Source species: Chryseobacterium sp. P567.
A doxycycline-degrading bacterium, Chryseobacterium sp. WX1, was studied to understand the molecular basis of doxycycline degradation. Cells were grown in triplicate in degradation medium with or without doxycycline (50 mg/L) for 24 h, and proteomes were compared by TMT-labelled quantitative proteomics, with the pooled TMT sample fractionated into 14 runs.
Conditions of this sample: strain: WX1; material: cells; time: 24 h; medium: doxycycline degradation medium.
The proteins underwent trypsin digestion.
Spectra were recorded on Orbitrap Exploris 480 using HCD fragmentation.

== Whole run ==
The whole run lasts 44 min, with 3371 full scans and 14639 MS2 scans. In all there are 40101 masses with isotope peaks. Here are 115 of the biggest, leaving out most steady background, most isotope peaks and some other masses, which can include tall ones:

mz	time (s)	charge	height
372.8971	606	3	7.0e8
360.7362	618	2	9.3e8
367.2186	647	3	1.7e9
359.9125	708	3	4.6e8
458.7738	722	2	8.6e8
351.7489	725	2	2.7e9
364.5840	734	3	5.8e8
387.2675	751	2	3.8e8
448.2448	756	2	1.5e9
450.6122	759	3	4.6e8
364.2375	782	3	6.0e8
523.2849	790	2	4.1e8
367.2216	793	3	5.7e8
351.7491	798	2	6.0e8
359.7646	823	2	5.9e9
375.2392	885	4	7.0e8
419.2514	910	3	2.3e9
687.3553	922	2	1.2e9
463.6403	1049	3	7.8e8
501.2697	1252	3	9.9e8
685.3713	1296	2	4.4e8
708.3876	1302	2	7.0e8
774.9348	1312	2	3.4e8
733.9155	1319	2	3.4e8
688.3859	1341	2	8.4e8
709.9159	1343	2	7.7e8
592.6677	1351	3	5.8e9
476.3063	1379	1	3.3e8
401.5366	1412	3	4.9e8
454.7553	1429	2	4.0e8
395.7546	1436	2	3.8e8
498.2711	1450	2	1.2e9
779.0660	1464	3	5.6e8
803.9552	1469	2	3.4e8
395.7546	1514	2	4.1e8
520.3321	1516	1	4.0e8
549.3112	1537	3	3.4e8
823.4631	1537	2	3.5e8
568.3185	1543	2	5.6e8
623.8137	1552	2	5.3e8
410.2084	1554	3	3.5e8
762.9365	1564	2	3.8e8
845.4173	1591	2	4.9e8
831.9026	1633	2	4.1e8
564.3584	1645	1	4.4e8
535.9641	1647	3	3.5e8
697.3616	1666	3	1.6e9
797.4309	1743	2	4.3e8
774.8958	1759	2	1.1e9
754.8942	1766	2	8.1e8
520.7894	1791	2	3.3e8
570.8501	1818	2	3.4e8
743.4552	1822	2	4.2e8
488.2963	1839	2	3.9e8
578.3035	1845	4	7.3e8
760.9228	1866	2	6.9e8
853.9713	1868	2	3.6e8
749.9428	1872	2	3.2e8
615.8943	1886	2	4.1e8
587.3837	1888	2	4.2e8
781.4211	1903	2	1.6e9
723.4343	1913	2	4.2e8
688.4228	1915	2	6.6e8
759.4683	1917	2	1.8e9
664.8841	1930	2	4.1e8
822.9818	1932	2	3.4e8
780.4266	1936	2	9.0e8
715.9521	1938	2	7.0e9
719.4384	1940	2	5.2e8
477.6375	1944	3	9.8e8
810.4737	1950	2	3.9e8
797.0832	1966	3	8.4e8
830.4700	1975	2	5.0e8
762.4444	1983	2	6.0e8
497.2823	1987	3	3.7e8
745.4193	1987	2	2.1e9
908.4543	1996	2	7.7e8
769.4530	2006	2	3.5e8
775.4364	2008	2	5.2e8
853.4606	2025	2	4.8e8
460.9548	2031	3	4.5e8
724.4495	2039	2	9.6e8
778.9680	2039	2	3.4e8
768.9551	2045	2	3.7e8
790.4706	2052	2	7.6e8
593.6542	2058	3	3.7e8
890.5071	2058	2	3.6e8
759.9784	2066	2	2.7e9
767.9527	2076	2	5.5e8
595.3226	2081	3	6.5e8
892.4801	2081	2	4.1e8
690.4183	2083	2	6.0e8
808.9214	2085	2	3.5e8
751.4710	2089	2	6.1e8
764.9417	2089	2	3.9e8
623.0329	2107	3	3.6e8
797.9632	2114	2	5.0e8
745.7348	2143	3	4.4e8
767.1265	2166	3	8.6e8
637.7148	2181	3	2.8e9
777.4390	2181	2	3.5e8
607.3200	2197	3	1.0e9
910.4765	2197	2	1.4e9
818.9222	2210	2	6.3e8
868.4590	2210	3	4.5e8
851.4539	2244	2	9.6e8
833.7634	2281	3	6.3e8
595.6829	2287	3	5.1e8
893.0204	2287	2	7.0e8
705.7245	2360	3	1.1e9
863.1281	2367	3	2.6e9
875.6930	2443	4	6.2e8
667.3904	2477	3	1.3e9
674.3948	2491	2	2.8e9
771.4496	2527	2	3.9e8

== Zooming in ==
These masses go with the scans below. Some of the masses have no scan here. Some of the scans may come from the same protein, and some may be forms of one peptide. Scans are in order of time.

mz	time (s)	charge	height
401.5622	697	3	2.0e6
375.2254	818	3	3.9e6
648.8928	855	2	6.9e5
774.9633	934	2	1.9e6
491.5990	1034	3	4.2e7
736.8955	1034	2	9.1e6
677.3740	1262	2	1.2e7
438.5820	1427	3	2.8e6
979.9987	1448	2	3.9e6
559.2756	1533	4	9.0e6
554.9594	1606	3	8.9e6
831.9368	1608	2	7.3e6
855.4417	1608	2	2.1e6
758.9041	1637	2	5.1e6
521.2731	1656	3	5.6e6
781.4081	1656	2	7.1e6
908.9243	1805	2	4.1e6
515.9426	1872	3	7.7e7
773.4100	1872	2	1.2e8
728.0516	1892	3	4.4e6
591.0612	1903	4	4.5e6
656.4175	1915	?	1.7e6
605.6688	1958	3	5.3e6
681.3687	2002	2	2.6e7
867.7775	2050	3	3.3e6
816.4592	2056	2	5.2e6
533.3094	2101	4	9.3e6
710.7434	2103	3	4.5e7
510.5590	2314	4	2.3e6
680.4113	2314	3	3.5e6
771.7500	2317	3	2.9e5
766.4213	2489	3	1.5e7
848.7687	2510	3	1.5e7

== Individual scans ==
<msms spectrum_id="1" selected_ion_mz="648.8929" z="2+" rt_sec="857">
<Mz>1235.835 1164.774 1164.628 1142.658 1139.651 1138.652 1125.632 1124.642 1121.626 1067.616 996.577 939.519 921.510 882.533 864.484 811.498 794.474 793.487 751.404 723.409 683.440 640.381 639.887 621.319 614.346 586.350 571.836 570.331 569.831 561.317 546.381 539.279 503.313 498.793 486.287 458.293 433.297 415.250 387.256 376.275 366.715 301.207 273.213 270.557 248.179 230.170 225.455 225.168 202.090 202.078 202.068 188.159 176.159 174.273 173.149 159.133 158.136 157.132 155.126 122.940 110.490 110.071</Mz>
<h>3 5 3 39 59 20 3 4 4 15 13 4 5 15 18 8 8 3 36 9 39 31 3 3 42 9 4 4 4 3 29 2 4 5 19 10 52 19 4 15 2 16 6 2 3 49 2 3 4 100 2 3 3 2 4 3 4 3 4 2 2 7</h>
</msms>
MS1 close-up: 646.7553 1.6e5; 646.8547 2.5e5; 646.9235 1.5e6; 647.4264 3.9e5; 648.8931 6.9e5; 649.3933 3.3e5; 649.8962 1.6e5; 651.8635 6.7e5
Putative peptide: [TMT6plex]-ANAQHLGK[TMT6plex] (99%)
From: Uridine phosphorylase (deoD, A0A411DPN0, Chryseobacterium indologenes)
Peaks accounted for:
mz,ion
110.071,immonium H
230.170,intact tag
273.213,a1
301.207,b1
376.275,y1
387.256,a2
415.250,b2
433.297,y2
458.293,a3
486.287,b3
498.793,y7^2+
546.381,y3
586.350,a4
614.346,b4
639.887,prec-18^2+
640.381,prec-17^2+
683.440,y4
723.409,a5
751.404,b5
794.474,y5-17
811.498,y5
864.484,b6
882.533,y6
921.510,b7
996.577,y7

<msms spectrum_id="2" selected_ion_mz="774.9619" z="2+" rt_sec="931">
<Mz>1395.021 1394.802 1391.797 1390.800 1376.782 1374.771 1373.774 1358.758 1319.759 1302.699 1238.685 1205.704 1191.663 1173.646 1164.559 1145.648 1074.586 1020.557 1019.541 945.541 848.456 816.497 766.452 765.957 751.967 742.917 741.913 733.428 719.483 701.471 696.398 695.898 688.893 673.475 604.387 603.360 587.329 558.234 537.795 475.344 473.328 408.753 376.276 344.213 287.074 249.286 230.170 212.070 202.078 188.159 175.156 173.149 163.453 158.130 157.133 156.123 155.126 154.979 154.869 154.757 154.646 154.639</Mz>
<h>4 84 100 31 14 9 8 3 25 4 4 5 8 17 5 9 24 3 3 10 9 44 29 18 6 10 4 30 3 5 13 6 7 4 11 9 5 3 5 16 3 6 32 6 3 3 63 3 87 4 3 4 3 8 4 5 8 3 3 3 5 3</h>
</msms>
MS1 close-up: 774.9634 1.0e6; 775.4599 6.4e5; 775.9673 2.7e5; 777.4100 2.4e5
Putative peptide: [TMT6plex]-NK[TMT6plex]DEEVK[TMT6plex] (95%)
From: Pirin family protein (EU348_09400, A0A411DLZ6, Chryseobacterium indologenes)
Peaks accounted for:
mz,ion
230.170,intact tag
344.213,b1
376.276,y1
475.344,y2
537.795,b5^2+
587.329,b6^2+
603.360,y6^2+
604.387,y3
673.475,a2
701.471,b2
733.428,y4
765.957,prec-18^2+
766.452,prec-17^2+
816.497,b3
848.456,y5
945.541,b4
1074.586,b5
1173.646,b6
1205.704,y6

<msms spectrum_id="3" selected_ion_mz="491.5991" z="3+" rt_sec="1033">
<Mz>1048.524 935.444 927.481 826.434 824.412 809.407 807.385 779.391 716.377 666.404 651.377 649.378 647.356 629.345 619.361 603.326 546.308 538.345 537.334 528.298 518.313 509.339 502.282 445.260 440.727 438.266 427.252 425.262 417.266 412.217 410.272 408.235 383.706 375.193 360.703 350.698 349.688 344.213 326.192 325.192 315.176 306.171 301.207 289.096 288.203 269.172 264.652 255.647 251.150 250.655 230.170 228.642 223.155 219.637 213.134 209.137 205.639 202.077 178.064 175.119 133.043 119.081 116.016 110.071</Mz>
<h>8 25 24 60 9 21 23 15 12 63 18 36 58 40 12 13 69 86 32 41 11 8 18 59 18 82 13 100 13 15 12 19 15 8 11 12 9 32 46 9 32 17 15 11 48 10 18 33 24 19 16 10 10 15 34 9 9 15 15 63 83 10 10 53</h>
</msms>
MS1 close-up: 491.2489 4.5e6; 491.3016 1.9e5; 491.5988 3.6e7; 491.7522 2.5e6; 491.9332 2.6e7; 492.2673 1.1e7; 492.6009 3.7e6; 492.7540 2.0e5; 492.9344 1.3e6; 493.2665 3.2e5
Putative peptide: [TMT6plex]-NTTTC[Carbamidomethyl]QLHLR (99%)
From: Succinate dehydrogenase/fumarate reductase iron-sulfur subunit (EU348_04615, A0A411DJE8, Chryseobacterium indologenes)
Peaks accounted for:
mz,ion
110.071,immonium H
133.043,immonium C(cam)
175.119,y1
213.134,y3^2+
223.155,internal LH-28
230.170,intact tag
251.150,internal LH
288.203,y2
289.096,internal C[Carbamidomethyl]Q
325.192,y5-17^2+
344.213,b1
408.235,y3-17
417.266,a2
425.262,y3
427.252,b2-18
445.260,b2
518.313,a3
528.298,b3-18
538.345,y4
546.308,b3
619.361,a4
629.345,b4-18
647.356,b4
649.378,y5-17
666.404,y5
779.391,a5
807.385,b5
809.407,y6-17
826.434,y6
927.481,y7
935.444,b6
1048.524,b7

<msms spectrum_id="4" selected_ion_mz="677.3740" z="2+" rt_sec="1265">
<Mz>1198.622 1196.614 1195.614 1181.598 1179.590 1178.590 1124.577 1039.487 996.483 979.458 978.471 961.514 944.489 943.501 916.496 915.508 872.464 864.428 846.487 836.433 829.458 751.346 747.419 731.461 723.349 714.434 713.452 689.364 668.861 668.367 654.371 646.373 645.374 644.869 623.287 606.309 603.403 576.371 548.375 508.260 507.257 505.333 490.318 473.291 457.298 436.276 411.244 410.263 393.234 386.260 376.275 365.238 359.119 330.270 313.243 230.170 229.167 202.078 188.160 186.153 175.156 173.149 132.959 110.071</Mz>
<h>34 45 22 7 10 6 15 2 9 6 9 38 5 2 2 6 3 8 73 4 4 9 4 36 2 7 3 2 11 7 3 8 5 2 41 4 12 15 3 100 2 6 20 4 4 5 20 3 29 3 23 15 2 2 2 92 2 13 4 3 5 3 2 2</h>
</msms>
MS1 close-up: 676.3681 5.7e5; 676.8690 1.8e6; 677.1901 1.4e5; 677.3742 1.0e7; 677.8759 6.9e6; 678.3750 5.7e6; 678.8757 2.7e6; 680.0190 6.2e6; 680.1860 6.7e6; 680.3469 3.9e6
Putative peptide: [TMT6plex]-YN[Deamidated]DQLNK[TMT6plex] (99%)
From: Gliding motility protein GldL (gldL, A0A1Z3W8F2, Chryseobacterium indologenes)
Peaks accounted for:
mz,ion
230.170,intact tag
359.119,internal N[Deamidated]DQ
365.238,a1
376.275,y1
393.234,b1
473.291,y2-17
490.318,y2
508.260,b2
603.403,y3
623.287,b3
668.367,prec-18^2+
668.861,prec-17^2+
713.452,y4-18
714.434,y4-17
723.349,a4
731.461,y4
751.346,b4
829.458,y5-17
836.433,a5
846.487,y5
864.428,b5
943.501,y6-18
944.489,y6-17
961.514,y6
978.471,b6

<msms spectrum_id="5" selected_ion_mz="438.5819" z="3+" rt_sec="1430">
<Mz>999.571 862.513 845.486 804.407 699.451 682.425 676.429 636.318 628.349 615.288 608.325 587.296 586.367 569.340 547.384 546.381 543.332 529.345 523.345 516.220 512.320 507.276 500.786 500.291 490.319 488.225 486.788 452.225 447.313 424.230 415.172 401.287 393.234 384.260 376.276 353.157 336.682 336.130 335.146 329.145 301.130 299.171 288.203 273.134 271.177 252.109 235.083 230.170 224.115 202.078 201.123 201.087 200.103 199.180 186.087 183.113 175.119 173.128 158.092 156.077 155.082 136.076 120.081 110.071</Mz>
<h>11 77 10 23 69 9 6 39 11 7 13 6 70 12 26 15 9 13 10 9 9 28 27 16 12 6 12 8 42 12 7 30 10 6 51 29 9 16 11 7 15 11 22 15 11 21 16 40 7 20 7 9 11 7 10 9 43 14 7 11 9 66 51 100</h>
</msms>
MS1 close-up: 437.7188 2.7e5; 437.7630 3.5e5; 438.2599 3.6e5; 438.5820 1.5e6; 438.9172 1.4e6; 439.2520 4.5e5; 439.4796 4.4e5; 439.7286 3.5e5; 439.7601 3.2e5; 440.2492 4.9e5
Putative peptide: VTNHYLGQLIR (99%)
From: DUF4872 domain-containing protein (EG352_13320, A0AAD1DWV7, Chryseobacterium indologenes)
Peaks accounted for:
mz,ion
110.071,immonium H
136.076,immonium Y
158.092,y1-17
173.128,a2
175.119,y1
183.113,b2-18
186.087,internal GQ
201.123,b2
224.115,internal NH-28
252.109,internal NH
271.177,y2-17
273.134,internal HY-28
288.203,y2
299.171,internal LGQ
301.130,internal HY
335.146,internal TNH-18
353.157,internal TNH
384.260,y3-17
401.287,y3
415.172,internal NHY
424.230,a4
452.225,b4
500.291,y8^2+
512.320,y4-17
516.220,internal TNHY
529.345,y4
569.340,y5-17
586.367,y5
587.296,a5
615.288,b5
682.425,y6-17
699.451,y6
845.486,y7-17
862.513,y7
999.571,y8

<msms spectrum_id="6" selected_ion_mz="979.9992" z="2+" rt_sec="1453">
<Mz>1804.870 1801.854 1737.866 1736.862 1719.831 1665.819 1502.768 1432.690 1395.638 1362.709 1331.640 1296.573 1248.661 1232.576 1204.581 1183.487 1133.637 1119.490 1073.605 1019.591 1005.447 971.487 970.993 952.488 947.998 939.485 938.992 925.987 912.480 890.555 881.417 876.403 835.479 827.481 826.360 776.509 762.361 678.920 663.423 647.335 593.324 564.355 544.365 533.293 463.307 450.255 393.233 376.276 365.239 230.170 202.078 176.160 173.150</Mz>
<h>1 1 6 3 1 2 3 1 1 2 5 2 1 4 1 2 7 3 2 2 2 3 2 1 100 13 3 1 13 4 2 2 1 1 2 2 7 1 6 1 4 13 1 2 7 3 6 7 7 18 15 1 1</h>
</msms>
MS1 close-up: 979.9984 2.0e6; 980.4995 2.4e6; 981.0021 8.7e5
Putative peptide: [TMT6plex]-YGM[Oxidation]NDNENLVTSK[TMT6plex] (99%)
From: PorT family protein (EU348_09140, A0A411DLV0, Chryseobacterium indologenes)
Peaks accounted for:
mz,ion
230.170,intact tag
365.239,a1
376.276,y1
393.233,b1
450.255,b2
463.307,y2
533.293,b3-64
564.355,y3
647.335,b4-64
663.423,y4
762.361,b5-64
776.509,y5
826.360,b5
876.403,b6-64
890.555,y6
947.998,prec-64^2+
970.993,prec-18^2+
971.487,prec-17^2+
1005.447,b7-64
1019.591,y7
1119.490,b8-64
1133.637,y8
1183.487,b8
1232.576,b9-64
1248.661,y9
1296.573,b9
1331.640,b10-64
1362.709,y10
1395.638,b10
1432.690,b11-64
1502.768,y12-64

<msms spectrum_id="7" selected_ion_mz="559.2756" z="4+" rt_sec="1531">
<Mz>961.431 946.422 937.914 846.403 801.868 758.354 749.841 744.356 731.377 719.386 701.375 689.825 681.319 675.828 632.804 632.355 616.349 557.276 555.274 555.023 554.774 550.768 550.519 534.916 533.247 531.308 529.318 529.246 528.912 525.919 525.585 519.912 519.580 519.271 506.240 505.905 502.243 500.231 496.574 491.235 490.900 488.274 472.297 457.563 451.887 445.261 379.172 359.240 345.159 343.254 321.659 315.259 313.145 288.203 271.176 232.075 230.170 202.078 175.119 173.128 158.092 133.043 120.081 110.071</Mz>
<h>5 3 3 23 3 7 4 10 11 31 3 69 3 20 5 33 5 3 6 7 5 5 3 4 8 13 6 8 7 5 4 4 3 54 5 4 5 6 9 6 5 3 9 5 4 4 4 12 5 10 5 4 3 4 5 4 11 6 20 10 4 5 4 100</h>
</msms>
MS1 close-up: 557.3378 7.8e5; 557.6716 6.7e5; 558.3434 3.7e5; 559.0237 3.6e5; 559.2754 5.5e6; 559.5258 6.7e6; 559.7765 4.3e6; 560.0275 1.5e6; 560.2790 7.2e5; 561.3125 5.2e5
Putative peptide: [TMT6plex]-IEGSDDDRFNHSLC[Carbamidomethyl]ALR (99%)
From: Alpha-glucan family phosphorylase (glgP, A0A411DPW3, Chryseobacterium indologenes)
Peaks accounted for:
mz,ion
110.071,immonium H
120.081,immonium F
133.043,immonium C(cam)
158.092,y1-17
175.119,y1
230.170,intact tag
232.075,internal C[Carbamidomethyl]A
271.176,y2-17
288.203,y2
315.259,a1
343.254,b1
345.159,internal LC[Carbamidomethyl]A
359.240,y3
472.297,b2
502.243,y4-17
505.905,b11^3+
506.240,b11^3+ M+1
519.271,y4
529.318,b3
533.247,internal DRFN
534.916,b12^3+
550.768,y9-17^2+
554.774,prec-18^4+
555.023,prec-17^4+
555.274,prec-17^4+ M+1
616.349,b4
632.355,y5
632.804,b9^2+
681.319,b10-17^2+
689.825,b10^2+
701.375,y6-18
719.386,y6
731.377,b5
749.841,b11-17^2+
758.354,b11^2+
801.868,b12^2+
846.403,b6
937.914,y16-17^2+
946.422,y16^2+
961.431,b7

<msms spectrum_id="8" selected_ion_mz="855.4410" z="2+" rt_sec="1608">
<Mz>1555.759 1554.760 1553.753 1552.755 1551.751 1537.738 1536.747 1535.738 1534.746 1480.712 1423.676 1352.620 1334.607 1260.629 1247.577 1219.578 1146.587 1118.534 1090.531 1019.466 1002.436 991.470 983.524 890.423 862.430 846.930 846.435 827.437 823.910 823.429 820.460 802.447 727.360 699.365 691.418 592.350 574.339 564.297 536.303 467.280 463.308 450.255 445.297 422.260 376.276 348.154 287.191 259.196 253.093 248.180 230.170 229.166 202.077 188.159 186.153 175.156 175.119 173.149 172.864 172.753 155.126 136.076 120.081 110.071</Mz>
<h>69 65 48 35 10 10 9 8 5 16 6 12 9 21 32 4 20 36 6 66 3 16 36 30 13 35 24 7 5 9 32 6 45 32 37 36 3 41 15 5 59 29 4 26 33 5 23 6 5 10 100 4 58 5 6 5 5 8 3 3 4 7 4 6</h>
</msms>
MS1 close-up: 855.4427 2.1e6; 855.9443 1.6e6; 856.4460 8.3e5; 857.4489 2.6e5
Putative peptide: [TMT6plex]-GYNYYEVESK[TMT6plex] (99%)
From: Ecotin (EU348_02910, A0A411DIG8, Chryseobacterium indologenes)
Peaks accounted for:
mz,ion
136.076,immonium Y
230.170,intact tag
259.196,a1
287.191,b1
376.276,y1
422.260,a2
445.297,y2-18
450.255,b2
463.308,y2
536.303,a3
564.297,b3
574.339,y3-18
592.350,y3
691.418,y4
699.365,a4
727.360,b4
802.447,y5-18
820.460,y5
846.435,prec-18^2+
846.930,prec-17^2+
862.430,a5
890.423,b5
983.524,y6
991.470,a6
1002.436,b6-17
1019.466,b6
1118.534,b7
1146.587,y7
1219.578,a8
1247.577,b8
1260.629,y8
1334.607,b9

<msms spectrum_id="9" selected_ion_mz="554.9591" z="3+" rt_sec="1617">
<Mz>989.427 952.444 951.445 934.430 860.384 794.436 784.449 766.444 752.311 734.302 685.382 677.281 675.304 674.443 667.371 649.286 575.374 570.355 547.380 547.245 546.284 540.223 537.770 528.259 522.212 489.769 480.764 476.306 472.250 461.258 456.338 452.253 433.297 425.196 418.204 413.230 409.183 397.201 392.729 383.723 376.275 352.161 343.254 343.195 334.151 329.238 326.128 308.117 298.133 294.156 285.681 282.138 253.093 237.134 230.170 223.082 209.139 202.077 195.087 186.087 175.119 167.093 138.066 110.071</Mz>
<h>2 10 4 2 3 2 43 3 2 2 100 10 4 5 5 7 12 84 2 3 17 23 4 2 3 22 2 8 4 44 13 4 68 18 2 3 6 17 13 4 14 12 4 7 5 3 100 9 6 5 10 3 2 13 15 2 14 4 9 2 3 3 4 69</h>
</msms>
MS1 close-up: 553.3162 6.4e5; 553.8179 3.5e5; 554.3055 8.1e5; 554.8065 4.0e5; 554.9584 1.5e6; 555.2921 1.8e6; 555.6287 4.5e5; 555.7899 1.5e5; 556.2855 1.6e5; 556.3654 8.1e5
Putative peptide: [TMT6plex]-VFVVEGQQENER (90%)
From: RNA methyltransferase (EU348_12450, A0A411DNK7, Chryseobacterium indologenes)
Peaks accounted for:
mz,ion
175.119,y1
230.170,intact tag
329.238,b1
418.204,y3
476.306,b2
547.245,y4
547.380,a3
575.374,b3
674.443,b4
675.304,y5
860.384,y7
989.427,y8

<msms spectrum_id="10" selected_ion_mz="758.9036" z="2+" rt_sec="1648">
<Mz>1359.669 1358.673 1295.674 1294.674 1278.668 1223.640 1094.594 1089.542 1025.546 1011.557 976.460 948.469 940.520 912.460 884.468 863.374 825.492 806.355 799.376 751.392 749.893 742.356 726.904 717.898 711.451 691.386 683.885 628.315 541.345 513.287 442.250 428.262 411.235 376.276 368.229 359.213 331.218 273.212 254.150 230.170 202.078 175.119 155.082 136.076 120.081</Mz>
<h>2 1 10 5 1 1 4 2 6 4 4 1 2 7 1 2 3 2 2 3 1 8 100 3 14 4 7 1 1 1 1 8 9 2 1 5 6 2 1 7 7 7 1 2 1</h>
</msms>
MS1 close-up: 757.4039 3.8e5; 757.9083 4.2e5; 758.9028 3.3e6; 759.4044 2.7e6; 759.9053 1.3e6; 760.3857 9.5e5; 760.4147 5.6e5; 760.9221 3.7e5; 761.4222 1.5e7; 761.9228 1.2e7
Putative peptide: [TMT6plex]-EM[Oxidation]ANN[Deamidated]GLIPGVR (70%) or [TMT6plex]-EM[Oxidation]AN[Deamidated]NGLIPGVR (30%)
Too few site-determining ions to place the modification firmly.
From: Small ribosomal subunit protein uS14 (rpsN, A0A0N0IVA5, Chryseobacterium indologenes)
Peaks accounted for (best match):
mz,ion
175.119,y1
230.170,intact tag
254.150,internal PGV
331.218,a1
359.213,b1
411.235,y4-17
428.262,y4
442.250,b2-64
513.287,b3-64
541.345,y5
711.451,y7
726.904,prec-64^2+
742.356,b5-64
749.893,prec-18^2+
799.376,b6-64
806.355,b5
863.374,b6
912.460,b7-64
940.520,y9
948.469,a7
976.460,b7
1011.557,y10
1025.546,b8-64
1089.542,b8
1094.594,y11-64

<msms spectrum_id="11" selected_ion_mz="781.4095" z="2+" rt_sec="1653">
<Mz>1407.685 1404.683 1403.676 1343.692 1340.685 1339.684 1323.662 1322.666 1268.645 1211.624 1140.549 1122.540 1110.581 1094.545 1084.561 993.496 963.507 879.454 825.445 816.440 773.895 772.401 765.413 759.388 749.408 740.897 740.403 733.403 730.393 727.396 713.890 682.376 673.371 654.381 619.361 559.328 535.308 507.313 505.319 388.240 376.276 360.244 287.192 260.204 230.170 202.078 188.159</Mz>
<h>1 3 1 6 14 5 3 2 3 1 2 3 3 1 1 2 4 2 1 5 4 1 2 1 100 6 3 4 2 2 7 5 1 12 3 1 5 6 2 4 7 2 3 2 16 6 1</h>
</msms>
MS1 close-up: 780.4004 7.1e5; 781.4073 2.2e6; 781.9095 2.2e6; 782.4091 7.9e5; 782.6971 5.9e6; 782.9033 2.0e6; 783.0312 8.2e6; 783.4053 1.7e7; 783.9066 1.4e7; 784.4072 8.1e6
Putative peptide: [TMT6plex]-GTFFM[Oxidation]NNEK[TMT6plex] (99%)
From: PorT family protein (EU348_09140, A0A411DLV0, Chryseobacterium indologenes)
Peaks accounted for:
mz,ion
230.170,intact tag
287.192,b1
360.244,a2
376.276,y1
388.240,b2
505.319,y2
507.313,a3
535.308,b3
619.361,y3
654.381,a4
682.376,b4
733.403,y4
749.408,prec-64^2+
765.413,b5-64
772.401,prec-18^2+
816.440,y5-64
879.454,b6-64
963.507,y6-64
993.496,b7-64
1110.581,y7-64
1122.540,b8-64
1211.624,y8-64

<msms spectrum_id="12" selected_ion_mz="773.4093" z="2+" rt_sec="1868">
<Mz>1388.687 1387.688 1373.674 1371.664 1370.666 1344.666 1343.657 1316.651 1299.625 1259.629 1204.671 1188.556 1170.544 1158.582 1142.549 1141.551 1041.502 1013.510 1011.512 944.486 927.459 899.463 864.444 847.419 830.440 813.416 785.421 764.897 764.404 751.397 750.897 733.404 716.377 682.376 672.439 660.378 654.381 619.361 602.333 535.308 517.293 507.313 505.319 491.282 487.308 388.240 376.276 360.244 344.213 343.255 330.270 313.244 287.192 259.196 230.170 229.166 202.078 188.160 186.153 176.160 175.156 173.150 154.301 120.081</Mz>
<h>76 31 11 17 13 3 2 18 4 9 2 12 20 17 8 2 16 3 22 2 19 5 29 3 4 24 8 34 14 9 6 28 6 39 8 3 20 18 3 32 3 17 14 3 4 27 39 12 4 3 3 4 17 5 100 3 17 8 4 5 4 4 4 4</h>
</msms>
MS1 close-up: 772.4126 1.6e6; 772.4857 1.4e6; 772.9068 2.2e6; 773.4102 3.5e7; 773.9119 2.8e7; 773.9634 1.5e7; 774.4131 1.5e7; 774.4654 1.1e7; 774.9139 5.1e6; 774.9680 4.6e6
Against scan 11, the neutral mass is about 16.00 Da lighter. The peaks in common include that scan's b1, b2, b3, b4, y1, y2, y3 and y4.
Putative peptide: [TMT6plex]-GTFFMNNEK[TMT6plex] (99%)
From: PorT family protein (EU348_09140, A0A411DLV0, Chryseobacterium indologenes)
Peaks accounted for:
mz,ion
120.081,immonium F
230.170,intact tag
259.196,a1
287.192,b1
360.244,a2
376.276,y1
388.240,b2
487.308,y2-18
505.319,y2
507.313,a3
517.293,b3-18
535.308,b3
602.333,y3-17
619.361,y3
654.381,a4
682.376,b4
716.377,y4-17
733.404,y4
764.404,prec-18^2+
764.897,prec-17^2+
785.421,a5
813.416,b5
847.419,y5-17
864.444,y5
899.463,a6
927.459,b6
1011.512,y6
1013.510,a7
1041.502,b7
1141.551,y7-17
1142.549,a8
1158.582,y7
1170.544,b8
1259.629,y8

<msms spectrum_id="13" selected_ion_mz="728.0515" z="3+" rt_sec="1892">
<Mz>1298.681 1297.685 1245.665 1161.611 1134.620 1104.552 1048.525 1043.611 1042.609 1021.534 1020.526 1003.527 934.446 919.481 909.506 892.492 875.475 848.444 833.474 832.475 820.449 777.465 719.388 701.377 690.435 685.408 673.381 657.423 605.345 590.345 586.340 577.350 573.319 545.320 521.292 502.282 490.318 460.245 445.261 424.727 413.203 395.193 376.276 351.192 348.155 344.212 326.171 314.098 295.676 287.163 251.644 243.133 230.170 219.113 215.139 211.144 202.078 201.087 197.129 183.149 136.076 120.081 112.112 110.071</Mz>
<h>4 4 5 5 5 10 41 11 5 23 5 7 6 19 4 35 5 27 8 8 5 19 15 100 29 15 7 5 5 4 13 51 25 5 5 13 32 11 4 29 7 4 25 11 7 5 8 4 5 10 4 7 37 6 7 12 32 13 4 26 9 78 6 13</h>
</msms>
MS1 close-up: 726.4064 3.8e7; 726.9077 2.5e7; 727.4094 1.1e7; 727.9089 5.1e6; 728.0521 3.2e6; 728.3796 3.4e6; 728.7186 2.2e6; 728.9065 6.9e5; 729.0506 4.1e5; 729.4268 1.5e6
Putative peptide: [TMT6plex]-NTGAQFAELEN[Deamidated]SLSNK[TMT6plex] (99%)
From: Gliding motility protein GldL (gldL, A0A1Z3W8F2, Chryseobacterium indologenes)
Peaks accounted for:
mz,ion
120.081,immonium F
201.087,internal AE
215.139,internal EL-28
219.113,internal FA
230.170,intact tag
243.133,internal EL
344.212,b1
348.155,internal FAE
376.276,y1
445.261,b2
490.318,y2
502.282,b3
573.319,b4
577.350,y3
673.381,a5
690.435,y4
701.377,b5
777.465,y5
820.449,a6
848.444,b6
892.492,y6
919.481,b7
1003.527,y7-18
1020.526,a8
1021.534,y7
1048.525,b8
1134.620,y8
1161.611,b9

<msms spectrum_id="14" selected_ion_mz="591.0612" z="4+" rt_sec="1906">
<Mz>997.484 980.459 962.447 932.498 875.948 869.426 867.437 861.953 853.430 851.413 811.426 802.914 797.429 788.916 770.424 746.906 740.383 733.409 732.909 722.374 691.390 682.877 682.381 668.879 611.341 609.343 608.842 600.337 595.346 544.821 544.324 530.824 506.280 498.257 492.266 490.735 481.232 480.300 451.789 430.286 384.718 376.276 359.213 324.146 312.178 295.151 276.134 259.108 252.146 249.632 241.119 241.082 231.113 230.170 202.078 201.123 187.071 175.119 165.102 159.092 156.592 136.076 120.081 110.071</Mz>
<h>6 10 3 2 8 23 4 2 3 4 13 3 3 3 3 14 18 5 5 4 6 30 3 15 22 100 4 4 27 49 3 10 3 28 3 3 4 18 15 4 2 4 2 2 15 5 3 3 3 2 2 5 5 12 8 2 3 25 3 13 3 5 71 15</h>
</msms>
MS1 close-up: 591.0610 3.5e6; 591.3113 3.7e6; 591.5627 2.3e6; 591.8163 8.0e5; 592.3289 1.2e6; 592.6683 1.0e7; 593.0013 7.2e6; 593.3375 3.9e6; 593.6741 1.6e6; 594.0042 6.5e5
Putative peptide: [TMT6plex]-SIDK[TMT6plex]GEEFQEELWHR (99%)
From: TIR domain-containing protein (SAMN05421785_101667, A0A1N7KQS3, Chryseobacterium gambrini)
Peaks accounted for:
mz,ion
110.071,immonium H
120.081,immonium F
156.592,y2^2+
159.092,immonium W
175.119,y1
187.071,internal GE
230.170,intact tag
241.119,y3-17^2+
249.632,y3^2+
276.134,internal FQ
295.151,y2-17
312.178,y2
324.146,internal WH
430.286,b2
451.789,b4^2+
480.300,b5^2+
481.232,y3-17
490.735,y7-17^2+
498.257,y3
544.821,b6^2+
600.337,b7-18^2+
609.343,b7^2+
611.341,y4
682.877,b8^2+
722.374,y5-18
740.383,y5
746.906,b9^2+
802.914,b10-17^2+
811.426,b10^2+
851.413,y6-18
867.437,b11-17^2+
869.426,y6
875.948,b11^2+
932.498,b12^2+
980.459,y7-17
997.484,y7

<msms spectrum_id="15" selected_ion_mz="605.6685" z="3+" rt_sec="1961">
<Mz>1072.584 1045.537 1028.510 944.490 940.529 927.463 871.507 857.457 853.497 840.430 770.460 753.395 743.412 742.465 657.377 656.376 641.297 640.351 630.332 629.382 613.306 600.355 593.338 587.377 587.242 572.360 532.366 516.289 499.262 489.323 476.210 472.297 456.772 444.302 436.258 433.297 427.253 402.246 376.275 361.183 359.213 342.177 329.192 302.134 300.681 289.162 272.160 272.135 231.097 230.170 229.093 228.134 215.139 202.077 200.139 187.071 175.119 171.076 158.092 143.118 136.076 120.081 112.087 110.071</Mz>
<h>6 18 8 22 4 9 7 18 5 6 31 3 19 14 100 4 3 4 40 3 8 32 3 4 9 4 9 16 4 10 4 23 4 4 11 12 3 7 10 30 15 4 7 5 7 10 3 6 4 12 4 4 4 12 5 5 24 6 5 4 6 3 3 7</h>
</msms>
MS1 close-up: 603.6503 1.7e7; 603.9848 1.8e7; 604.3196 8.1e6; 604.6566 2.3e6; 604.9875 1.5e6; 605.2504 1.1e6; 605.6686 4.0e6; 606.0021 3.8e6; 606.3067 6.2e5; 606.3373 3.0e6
Putative peptide: [TMT6plex]-ELQGLTSNLNNLNR (99%)
From: Gliding motility protein GldL (gldL, A0A1Z3W8F2, Chryseobacterium indologenes)
Peaks accounted for:
mz,ion
112.087,immonium R-17
158.092,y1-17
175.119,y1
200.139,internal NL-28
215.139,internal LT
228.134,internal NL
229.093,internal NN
230.170,intact tag
272.135,y2-17
272.160,internal GLT
289.162,y2
342.177,internal NLN
359.213,b1
402.246,y3
444.302,a2
472.297,b2
499.262,y4-17
516.289,y4
572.360,a3
600.355,b3
613.306,y5-17
629.382,a4
630.332,y5
640.351,b4-17
657.377,b4
742.465,a5
743.412,y6
770.460,b5
840.430,y7-17
853.497,b6-18
857.457,y7
871.507,b6
927.463,y8-17
940.529,b7-18
944.490,y8
1028.510,y9-17
1045.537,y9
1072.584,b8

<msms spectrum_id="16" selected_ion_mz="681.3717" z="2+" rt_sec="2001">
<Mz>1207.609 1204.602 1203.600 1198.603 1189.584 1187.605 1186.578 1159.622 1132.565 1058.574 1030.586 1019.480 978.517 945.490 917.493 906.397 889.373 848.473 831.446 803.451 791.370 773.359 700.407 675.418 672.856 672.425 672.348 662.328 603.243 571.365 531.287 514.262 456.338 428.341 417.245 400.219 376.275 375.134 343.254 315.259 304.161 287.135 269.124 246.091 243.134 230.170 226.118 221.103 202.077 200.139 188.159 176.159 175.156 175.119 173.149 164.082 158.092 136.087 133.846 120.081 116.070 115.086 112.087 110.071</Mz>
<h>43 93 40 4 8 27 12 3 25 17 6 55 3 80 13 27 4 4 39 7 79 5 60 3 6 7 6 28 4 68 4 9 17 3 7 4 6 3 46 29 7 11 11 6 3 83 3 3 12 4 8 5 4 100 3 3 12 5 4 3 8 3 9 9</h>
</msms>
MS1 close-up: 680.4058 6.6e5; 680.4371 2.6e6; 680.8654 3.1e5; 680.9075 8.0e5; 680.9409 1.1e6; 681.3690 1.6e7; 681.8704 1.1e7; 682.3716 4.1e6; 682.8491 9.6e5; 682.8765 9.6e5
Putative peptide: [TMT6plex]-LLDEMNIER (90%)
From: Alpha-glucan family phosphorylase (glgP, A0A411DPW3, Chryseobacterium indologenes)
Peaks accounted for:
mz,ion
112.087,immonium R-17
158.092,y1-17
175.119,y1
230.170,intact tag
243.134,internal IE
246.091,internal MN
287.135,y2-17
304.161,y2
315.259,a1
343.254,b1
375.134,internal EMN
400.219,y3-17
417.245,y3
428.341,a2
456.338,b2
514.262,y4-17
531.287,y4
571.365,b3
662.328,y5
672.856,prec-17^2+
700.407,b4
773.359,y6-18
791.370,y6
803.451,a5
831.446,b5
889.373,y7-17
906.397,y7
917.493,a6
945.490,b6
1019.480,y8
1058.574,b7

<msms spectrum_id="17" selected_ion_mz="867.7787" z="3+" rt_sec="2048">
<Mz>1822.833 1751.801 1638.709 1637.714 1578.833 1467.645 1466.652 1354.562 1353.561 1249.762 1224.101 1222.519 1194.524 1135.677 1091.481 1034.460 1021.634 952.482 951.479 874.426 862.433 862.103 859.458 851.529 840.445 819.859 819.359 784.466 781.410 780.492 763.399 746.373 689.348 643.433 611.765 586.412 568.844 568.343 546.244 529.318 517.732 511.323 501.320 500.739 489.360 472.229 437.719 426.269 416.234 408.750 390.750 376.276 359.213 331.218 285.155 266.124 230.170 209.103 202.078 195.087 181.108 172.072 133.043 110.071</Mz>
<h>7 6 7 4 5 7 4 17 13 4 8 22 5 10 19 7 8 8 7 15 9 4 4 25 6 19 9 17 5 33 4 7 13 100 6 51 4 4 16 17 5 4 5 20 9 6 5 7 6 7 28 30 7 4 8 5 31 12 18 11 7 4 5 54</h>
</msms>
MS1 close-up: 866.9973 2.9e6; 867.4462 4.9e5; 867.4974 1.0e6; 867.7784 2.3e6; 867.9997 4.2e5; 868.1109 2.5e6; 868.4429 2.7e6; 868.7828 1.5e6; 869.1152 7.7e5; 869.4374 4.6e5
Putative peptide: [TMT6plex]-EGIC[Carbamidomethyl]GQC[Carbamidomethyl]GMMINGIAHGPLK[TMT6plex] (99%)
From: Succinate dehydrogenase/fumarate reductase iron-sulfur subunit (EU348_04615, A0A411DJE8, Chryseobacterium indologenes)
Peaks accounted for:
mz,ion
110.071,immonium H
133.043,immonium C(cam)
172.072,internal NG
181.108,internal AH-28
195.087,internal HG
209.103,internal AH
230.170,intact tag
266.124,internal AHG
285.155,internal ING
331.218,a1
359.213,b1
376.276,y1
390.750,y5^2+
416.234,b2
426.269,y6^2+
489.360,y2
501.320,a3
511.323,y8^2+
529.318,b3
568.343,y9^2+
568.844,y9^2+ M+1
586.412,y3
643.433,y4
689.348,b4
746.373,b5
780.492,y5
851.529,y6
862.103,prec-17^3+
862.433,prec-17^3+ M+1
874.426,b6
1021.634,y8
1034.460,b7
1091.481,b8
1135.677,y9
1194.524,a9
1222.519,b9
1353.561,b10
1354.562,b10 M+1
1466.652,b11
1467.645,b11 M+1
1637.714,b13
1638.709,b13 M+1

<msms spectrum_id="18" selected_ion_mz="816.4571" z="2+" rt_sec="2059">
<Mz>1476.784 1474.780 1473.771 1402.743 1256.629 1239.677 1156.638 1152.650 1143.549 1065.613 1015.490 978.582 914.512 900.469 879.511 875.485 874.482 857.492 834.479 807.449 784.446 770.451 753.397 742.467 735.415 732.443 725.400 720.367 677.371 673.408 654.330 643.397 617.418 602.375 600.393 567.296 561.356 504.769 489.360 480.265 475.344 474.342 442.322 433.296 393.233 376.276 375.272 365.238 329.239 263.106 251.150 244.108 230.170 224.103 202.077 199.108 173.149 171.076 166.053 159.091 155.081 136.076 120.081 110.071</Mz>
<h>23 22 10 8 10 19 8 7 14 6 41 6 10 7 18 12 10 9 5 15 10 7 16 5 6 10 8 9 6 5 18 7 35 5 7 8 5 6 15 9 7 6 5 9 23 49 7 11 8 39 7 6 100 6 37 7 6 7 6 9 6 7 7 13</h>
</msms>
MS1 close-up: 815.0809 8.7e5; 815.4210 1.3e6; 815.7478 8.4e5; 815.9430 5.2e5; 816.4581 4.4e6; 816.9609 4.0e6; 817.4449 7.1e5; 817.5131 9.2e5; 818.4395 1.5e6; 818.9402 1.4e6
Putative peptide: [TMT6plex]-YSSSVFDQLK[TMT6plex] (99%)
From: Beta-galactosidase (EU348_03995, A0A411DJD6, Chryseobacterium indologenes)
Peaks accounted for:
mz,ion
120.081,immonium F
136.076,immonium Y
230.170,intact tag
365.238,a1
376.276,y1
393.233,b1
480.265,b2
489.360,y2
567.296,b3
600.393,y3-17
617.418,y3
654.330,b4
725.400,a5
732.443,y4
753.397,b5
807.449,prec-18^2+
879.511,y5
900.469,b6
978.582,y6
1015.490,b7
1065.613,y7
1143.549,b8
1152.650,y8
1239.677,y9
1256.629,b9

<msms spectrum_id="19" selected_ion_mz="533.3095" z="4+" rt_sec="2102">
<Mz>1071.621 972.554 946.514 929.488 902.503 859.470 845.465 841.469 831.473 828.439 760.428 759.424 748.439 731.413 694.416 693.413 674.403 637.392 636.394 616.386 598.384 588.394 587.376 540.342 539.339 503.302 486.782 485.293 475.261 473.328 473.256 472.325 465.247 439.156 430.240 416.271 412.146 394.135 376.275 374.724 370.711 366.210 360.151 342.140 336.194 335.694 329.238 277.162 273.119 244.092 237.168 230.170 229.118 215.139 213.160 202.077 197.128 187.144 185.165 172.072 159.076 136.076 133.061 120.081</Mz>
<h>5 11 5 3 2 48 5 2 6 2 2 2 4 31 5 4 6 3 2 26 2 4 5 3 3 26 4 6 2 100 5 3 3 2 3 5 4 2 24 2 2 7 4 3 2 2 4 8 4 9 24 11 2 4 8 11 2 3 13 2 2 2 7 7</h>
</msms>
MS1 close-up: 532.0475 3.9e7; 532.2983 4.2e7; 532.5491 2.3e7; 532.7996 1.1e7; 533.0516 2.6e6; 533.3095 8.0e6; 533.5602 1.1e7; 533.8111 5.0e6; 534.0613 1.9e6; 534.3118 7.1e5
Putative peptide: [TMT6plex]-VSSIDQIVITGNSNPK[TMT6plex] (99%)
From: TonB-dependent receptor (EU348_06015, A0A411DK81, Chryseobacterium indologenes)
Peaks accounted for:
mz,ion
159.076,internal TG
172.072,internal GN
185.165,internal IV-28
187.144,internal IT-28
197.128,internal IT-18
213.160,internal IV
215.139,internal IT
229.118,internal ID
230.170,intact tag
237.168,y2^2+
244.092,internal DQ
273.119,internal TGN
329.238,b1
360.151,internal TGNS
376.275,y1
416.271,b2
465.247,y7-17^2+
473.328,y2
485.293,b3-18
503.302,b3
587.376,y3
588.394,a4
616.386,b4
674.403,y4
731.413,b5
828.439,y6-17
831.473,a6
841.469,b6-18
845.465,y6
859.470,b6
929.488,y7-17
946.514,y7
972.554,b7
1071.621,b8

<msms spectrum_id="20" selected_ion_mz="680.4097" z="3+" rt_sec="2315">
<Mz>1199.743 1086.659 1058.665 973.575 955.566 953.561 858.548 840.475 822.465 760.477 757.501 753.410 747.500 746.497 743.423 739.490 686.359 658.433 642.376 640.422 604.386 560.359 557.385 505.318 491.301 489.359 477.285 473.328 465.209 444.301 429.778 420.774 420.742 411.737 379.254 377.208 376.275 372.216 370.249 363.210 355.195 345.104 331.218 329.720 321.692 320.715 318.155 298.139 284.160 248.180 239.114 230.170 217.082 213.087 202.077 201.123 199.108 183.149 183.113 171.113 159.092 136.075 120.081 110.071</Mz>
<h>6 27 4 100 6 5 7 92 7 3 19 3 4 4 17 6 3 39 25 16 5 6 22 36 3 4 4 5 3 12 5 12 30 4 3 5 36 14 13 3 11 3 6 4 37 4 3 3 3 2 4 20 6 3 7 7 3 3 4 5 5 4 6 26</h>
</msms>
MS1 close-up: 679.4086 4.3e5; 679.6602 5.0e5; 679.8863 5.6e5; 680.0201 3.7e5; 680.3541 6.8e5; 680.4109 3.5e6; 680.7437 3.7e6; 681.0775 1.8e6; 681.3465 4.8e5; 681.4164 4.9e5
Putative peptide: [TMT6plex]-TILTVTDIIPTHEK[TMT6plex] (99%)
From: Uridine phosphorylase (deoD, A0A411DPN0, Chryseobacterium indologenes)
Peaks accounted for:
mz,ion
110.071,immonium H
171.113,internal PT-28
183.113,internal TV-18
199.108,internal PT
201.123,internal TV
217.082,internal TD
230.170,intact tag
239.114,internal TH
321.692,y3^2+
331.218,b1
363.210,y4-18^2+
372.216,y4^2+
376.275,y1
411.737,y5-18^2+
420.742,y5^2+
444.301,b2
465.209,internal PTHE
477.285,y6^2+
505.318,y2
557.385,b3
640.422,b4-18
642.376,y3
658.433,b4
739.490,b5-18
743.423,y4
757.501,b5
822.465,y5-18
840.475,y5
858.548,b6
953.561,y6
955.566,b7-18
973.575,b7
1058.665,a8
1086.659,b8
1199.743,b9

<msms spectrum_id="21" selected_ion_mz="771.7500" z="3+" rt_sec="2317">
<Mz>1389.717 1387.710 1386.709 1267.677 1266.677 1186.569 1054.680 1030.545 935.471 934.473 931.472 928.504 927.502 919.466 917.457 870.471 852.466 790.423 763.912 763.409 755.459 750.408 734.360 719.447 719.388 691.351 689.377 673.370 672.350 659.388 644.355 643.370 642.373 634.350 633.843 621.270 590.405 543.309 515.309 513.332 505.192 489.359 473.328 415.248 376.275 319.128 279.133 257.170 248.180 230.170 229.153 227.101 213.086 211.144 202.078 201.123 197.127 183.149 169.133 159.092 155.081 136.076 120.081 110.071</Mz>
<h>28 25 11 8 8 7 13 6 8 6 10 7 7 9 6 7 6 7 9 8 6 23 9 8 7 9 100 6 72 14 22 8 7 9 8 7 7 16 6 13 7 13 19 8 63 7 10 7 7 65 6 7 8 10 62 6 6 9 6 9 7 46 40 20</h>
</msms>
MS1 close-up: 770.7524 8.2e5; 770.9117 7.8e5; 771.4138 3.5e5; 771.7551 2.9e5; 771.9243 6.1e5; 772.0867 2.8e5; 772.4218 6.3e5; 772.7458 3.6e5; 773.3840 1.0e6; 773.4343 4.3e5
Putative peptide: [TMT6plex]-DM[Oxidation]EIISIPLEGDLEHK[TMT6plex] (99%)
From: Pirin family protein (EU348_09400, A0A411DLZ6, Chryseobacterium indologenes)
Peaks accounted for:
mz,ion
110.071,immonium H
230.170,intact tag
257.170,y2^2+
376.275,y1
513.332,y2
621.270,b3
633.843,y9^2+
634.350,y9^2+ M+1
642.373,y3
734.360,b4
755.459,y4
852.466,y5-18
870.471,y5
927.502,y6
928.504,y6 M+1
934.473,b6
1266.677,y9
1267.677,y9 M+1
1386.709,b10

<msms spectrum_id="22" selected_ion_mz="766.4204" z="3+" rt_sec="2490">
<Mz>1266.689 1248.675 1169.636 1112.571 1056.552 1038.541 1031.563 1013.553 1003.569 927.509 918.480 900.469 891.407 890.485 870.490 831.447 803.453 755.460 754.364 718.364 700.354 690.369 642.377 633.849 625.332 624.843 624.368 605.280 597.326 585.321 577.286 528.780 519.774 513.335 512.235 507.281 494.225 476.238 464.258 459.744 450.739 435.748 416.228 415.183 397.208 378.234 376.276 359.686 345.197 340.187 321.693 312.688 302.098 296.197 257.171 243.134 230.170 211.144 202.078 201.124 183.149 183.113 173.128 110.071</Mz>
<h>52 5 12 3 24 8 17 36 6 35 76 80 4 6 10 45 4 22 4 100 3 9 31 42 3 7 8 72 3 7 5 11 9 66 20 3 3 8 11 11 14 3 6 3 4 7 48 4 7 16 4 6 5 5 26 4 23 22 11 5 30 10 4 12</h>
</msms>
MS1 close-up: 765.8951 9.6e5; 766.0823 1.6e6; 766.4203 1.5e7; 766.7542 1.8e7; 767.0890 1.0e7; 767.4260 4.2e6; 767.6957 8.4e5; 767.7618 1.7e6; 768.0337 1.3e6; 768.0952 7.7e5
Compared with scan 21, this peptide measures about 15.99 Da lighter. The peaks in common include scan 21's y2, y2^2+, y3, y4, y5, y6, y9 and y9^2+. Shifted by that mass: that scan's b3 to 605.280, b4 to 718.364, b6 to 918.480.
Putative peptide: [TMT6plex]-DMEIISIPLEGDLEHK[TMT6plex] (99%)
From: Pirin family protein (EU348_09400, A0A411DLZ6, Chryseobacterium indologenes)
Peaks accounted for:
mz,ion
110.071,immonium H
173.128,internal IS-28
183.113,internal IS-18
183.149,internal IP-28
201.124,internal IS
211.144,internal IP
230.170,intact tag
243.134,internal EI
257.171,y2^2+
302.098,internal EGD
312.688,y3-18^2+
321.693,y3^2+
340.187,internal PLE
345.197,b1
376.276,y1
378.234,y4^2+
397.208,internal PLEG
415.183,internal LEGD
435.748,y5^2+
464.258,y6^2+
476.238,b2
512.235,internal PLEGD
513.335,y2
519.774,y7-18^2+
528.780,y7^2+
577.286,a3
585.321,y8^2+
605.280,b3
624.368,y3-18
624.843,y9-18^2+
625.332,y9-17^2+
633.849,y9^2+
642.377,y3
690.369,a4
700.354,b4-18
718.364,b4
755.460,y4
803.453,a5
831.447,b5
870.490,y5
890.485,a6
900.469,b6-18
918.480,b6
927.509,y6
1003.569,a7
1013.553,b7-18
1031.563,b7
1038.541,y7-18
1056.552,y7
1169.636,y8
1248.675,y9-18
1266.689,y9

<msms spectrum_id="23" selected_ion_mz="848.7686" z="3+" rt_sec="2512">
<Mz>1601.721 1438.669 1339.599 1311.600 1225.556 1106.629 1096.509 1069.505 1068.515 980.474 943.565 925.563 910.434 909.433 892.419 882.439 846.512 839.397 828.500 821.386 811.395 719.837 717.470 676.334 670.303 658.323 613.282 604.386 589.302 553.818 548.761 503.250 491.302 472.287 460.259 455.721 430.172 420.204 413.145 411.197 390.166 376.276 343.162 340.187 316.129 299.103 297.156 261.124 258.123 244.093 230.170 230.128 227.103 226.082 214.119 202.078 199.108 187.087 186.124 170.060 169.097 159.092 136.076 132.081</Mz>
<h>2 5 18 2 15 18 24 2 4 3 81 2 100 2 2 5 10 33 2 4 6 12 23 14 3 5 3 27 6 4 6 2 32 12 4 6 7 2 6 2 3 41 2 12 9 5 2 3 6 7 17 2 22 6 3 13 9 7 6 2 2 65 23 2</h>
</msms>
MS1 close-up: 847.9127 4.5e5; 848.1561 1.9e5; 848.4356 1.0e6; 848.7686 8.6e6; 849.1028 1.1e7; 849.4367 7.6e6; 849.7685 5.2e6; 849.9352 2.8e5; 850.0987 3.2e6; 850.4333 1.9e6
Putative peptide: [TMT6plex]-TEESYAWENVYPELLDK[TMT6plex] (99%)
From: Gliding motility protein GldL (gldL, A0A1Z3W8F2, Chryseobacterium indologenes)
Peaks accounted for:
mz,ion
136.076,immonium Y
159.092,immonium W
186.124,internal NV-28
199.108,internal PE-28
214.119,internal NV
226.082,internal EN-18
227.103,internal PE
230.128,internal AW-28
230.170,intact tag
244.093,internal EN
258.123,internal AW
261.124,internal YP
316.129,internal WE
340.187,internal PEL
343.162,internal ENV
376.276,y1
390.166,internal YPE
430.172,internal WEN
460.259,b2
472.287,y6^2+
491.302,y2
503.250,internal YPEL
553.818,y7^2+
589.302,b3
604.386,y3
658.323,b4-18
676.334,b4
717.470,y4
821.386,b5-18
828.500,y5-18
839.397,b5
846.512,y5
882.439,a6
892.419,b6-18
910.434,b6
925.563,y6-18
943.565,y6
1068.515,a7
1096.509,b7
1106.629,y7
1225.556,b8
1311.600,a9
1339.599,b9
1438.669,b10
1601.721,b11

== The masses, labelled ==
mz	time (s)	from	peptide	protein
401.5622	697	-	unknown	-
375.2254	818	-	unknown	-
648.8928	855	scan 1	[TMT6plex]-ANAQHLGK[TMT6plex]	deoD
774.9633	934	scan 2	[TMT6plex]-NK[TMT6plex]DEEVK[TMT6plex]	Pirin family protein (A0A411DLZ6)
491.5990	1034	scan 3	[TMT6plex]-NTTTC[Carbamidomethyl]QLHLR	Succinate dehydrogenase/fumarate reductase iron-sulfur subunit (A0A411DJE8)
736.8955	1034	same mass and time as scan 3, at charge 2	[TMT6plex]-NTTTC[Carbamidomethyl]QLHLR	Succinate dehydrogenase/fumarate reductase iron-sulfur subunit (A0A411DJE8)
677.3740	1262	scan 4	[TMT6plex]-YN[Deamidated]DQLNK[TMT6plex]	gldL
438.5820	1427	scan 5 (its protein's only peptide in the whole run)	VTNHYLGQLIR	DUF4872 domain-containing protein (A0AAD1DWV7) (rests on one peptide)
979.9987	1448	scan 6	[TMT6plex]-YGM[Oxidation]NDNENLVTSK[TMT6plex]	PorT family protein (A0A411DLV0)
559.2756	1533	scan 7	[TMT6plex]-IEGSDDDRFNHSLC[Carbamidomethyl]ALR	glgP
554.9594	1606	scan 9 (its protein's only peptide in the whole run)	[TMT6plex]-VFVVEGQQENER	RNA methyltransferase (A0A411DNK7) (rests on one peptide)
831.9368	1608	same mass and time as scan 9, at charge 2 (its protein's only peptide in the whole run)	[TMT6plex]-VFVVEGQQENER	RNA methyltransferase (A0A411DNK7) (rests on one peptide)
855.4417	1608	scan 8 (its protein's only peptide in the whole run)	[TMT6plex]-GYNYYEVESK[TMT6plex]	Ecotin (A0A411DIG8) (rests on one peptide)
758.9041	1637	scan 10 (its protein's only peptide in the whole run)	[TMT6plex]-EM[Oxidation]ANN[Deamidated]GLIPGVR (site uncertain)	rpsN (rests on one peptide)
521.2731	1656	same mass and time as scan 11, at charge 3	[TMT6plex]-GTFFM[Oxidation]NNEK[TMT6plex]	PorT family protein (A0A411DLV0)
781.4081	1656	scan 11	[TMT6plex]-GTFFM[Oxidation]NNEK[TMT6plex]	PorT family protein (A0A411DLV0)
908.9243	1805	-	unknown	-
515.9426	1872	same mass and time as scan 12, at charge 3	[TMT6plex]-GTFFMNNEK[TMT6plex]	PorT family protein (A0A411DLV0)
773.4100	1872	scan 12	[TMT6plex]-GTFFMNNEK[TMT6plex]	PorT family protein (A0A411DLV0)
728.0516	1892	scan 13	[TMT6plex]-NTGAQFAELEN[Deamidated]SLSNK[TMT6plex]	gldL
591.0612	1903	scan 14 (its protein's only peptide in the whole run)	[TMT6plex]-SIDK[TMT6plex]GEEFQEELWHR	TIR domain-containing protein (A0A1N7KQS3) (rests on one peptide)
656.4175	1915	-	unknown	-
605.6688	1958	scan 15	[TMT6plex]-ELQGLTSNLNNLNR	gldL
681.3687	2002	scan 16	[TMT6plex]-LLDEMNIER	glgP
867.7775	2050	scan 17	[TMT6plex]-EGIC[Carbamidomethyl]GQC[Carbamidomethyl]GMMINGIAHGPLK[TMT6plex]	Succinate dehydrogenase/fumarate reductase iron-sulfur subunit (A0A411DJE8)
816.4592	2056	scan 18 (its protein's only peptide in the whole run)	[TMT6plex]-YSSSVFDQLK[TMT6plex]	Beta-galactosidase (A0A411DJD6) (rests on one peptide)
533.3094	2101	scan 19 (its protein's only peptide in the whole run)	[TMT6plex]-VSSIDQIVITGNSNPK[TMT6plex]	TonB-dependent receptor (A0A411DK81) (rests on one peptide)
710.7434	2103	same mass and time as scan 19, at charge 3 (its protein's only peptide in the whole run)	[TMT6plex]-VSSIDQIVITGNSNPK[TMT6plex]	TonB-dependent receptor (A0A411DK81) (rests on one peptide)
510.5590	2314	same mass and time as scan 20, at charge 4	[TMT6plex]-TILTVTDIIPTHEK[TMT6plex]	deoD
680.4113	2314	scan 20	[TMT6plex]-TILTVTDIIPTHEK[TMT6plex]	deoD
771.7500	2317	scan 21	[TMT6plex]-DM[Oxidation]EIISIPLEGDLEHK[TMT6plex]	Pirin family protein (A0A411DLZ6)
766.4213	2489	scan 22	[TMT6plex]-DMEIISIPLEGDLEHK[TMT6plex]	Pirin family protein (A0A411DLZ6)
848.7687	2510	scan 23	[TMT6plex]-TEESYAWENVYPELLDK[TMT6plex]	gldL

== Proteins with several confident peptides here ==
- Scans 1 and 20: 2 peptides of Uridine phosphorylase (deoD, A0A411DPN0, Chryseobacterium indologenes). These scans cover residues 187-194 and 198-211 of its 236 residues.
- Scans 2, 21 and 22: 2 peptides of Pirin family protein (EU348_09400, A0A411DLZ6, Chryseobacterium indologenes). These scans cover residues 62-77 and 108-114 of its 242 residues.
- Scans 3 and 17: 2 peptides of Succinate dehydrogenase/fumarate reductase iron-sulfur subunit (EU348_04615, A0A411DJE8, Chryseobacterium indologenes). These scans cover residues 60-89 of its 250 residues.
- Scans 4, 13, 15 and 23: 4 peptides of Gliding motility protein GldL (gldL, A0A1Z3W8F2, Chryseobacterium indologenes). These scans cover residues 63-79, 94-109, 154-160 and 206-219 of its 230 residues.
- Scans 6, 11 and 12: 2 peptides of PorT family protein (EU348_09140, A0A411DLV0, Chryseobacterium indologenes). These scans cover residues 62-74 and 222-230 of its 260 residues.
- Scans 7 and 16: 2 peptides of Alpha-glucan family phosphorylase (glgP, A0A411DPW3, Chryseobacterium indologenes). These scans cover residues 168-176 and 245-261 of its 554 residues.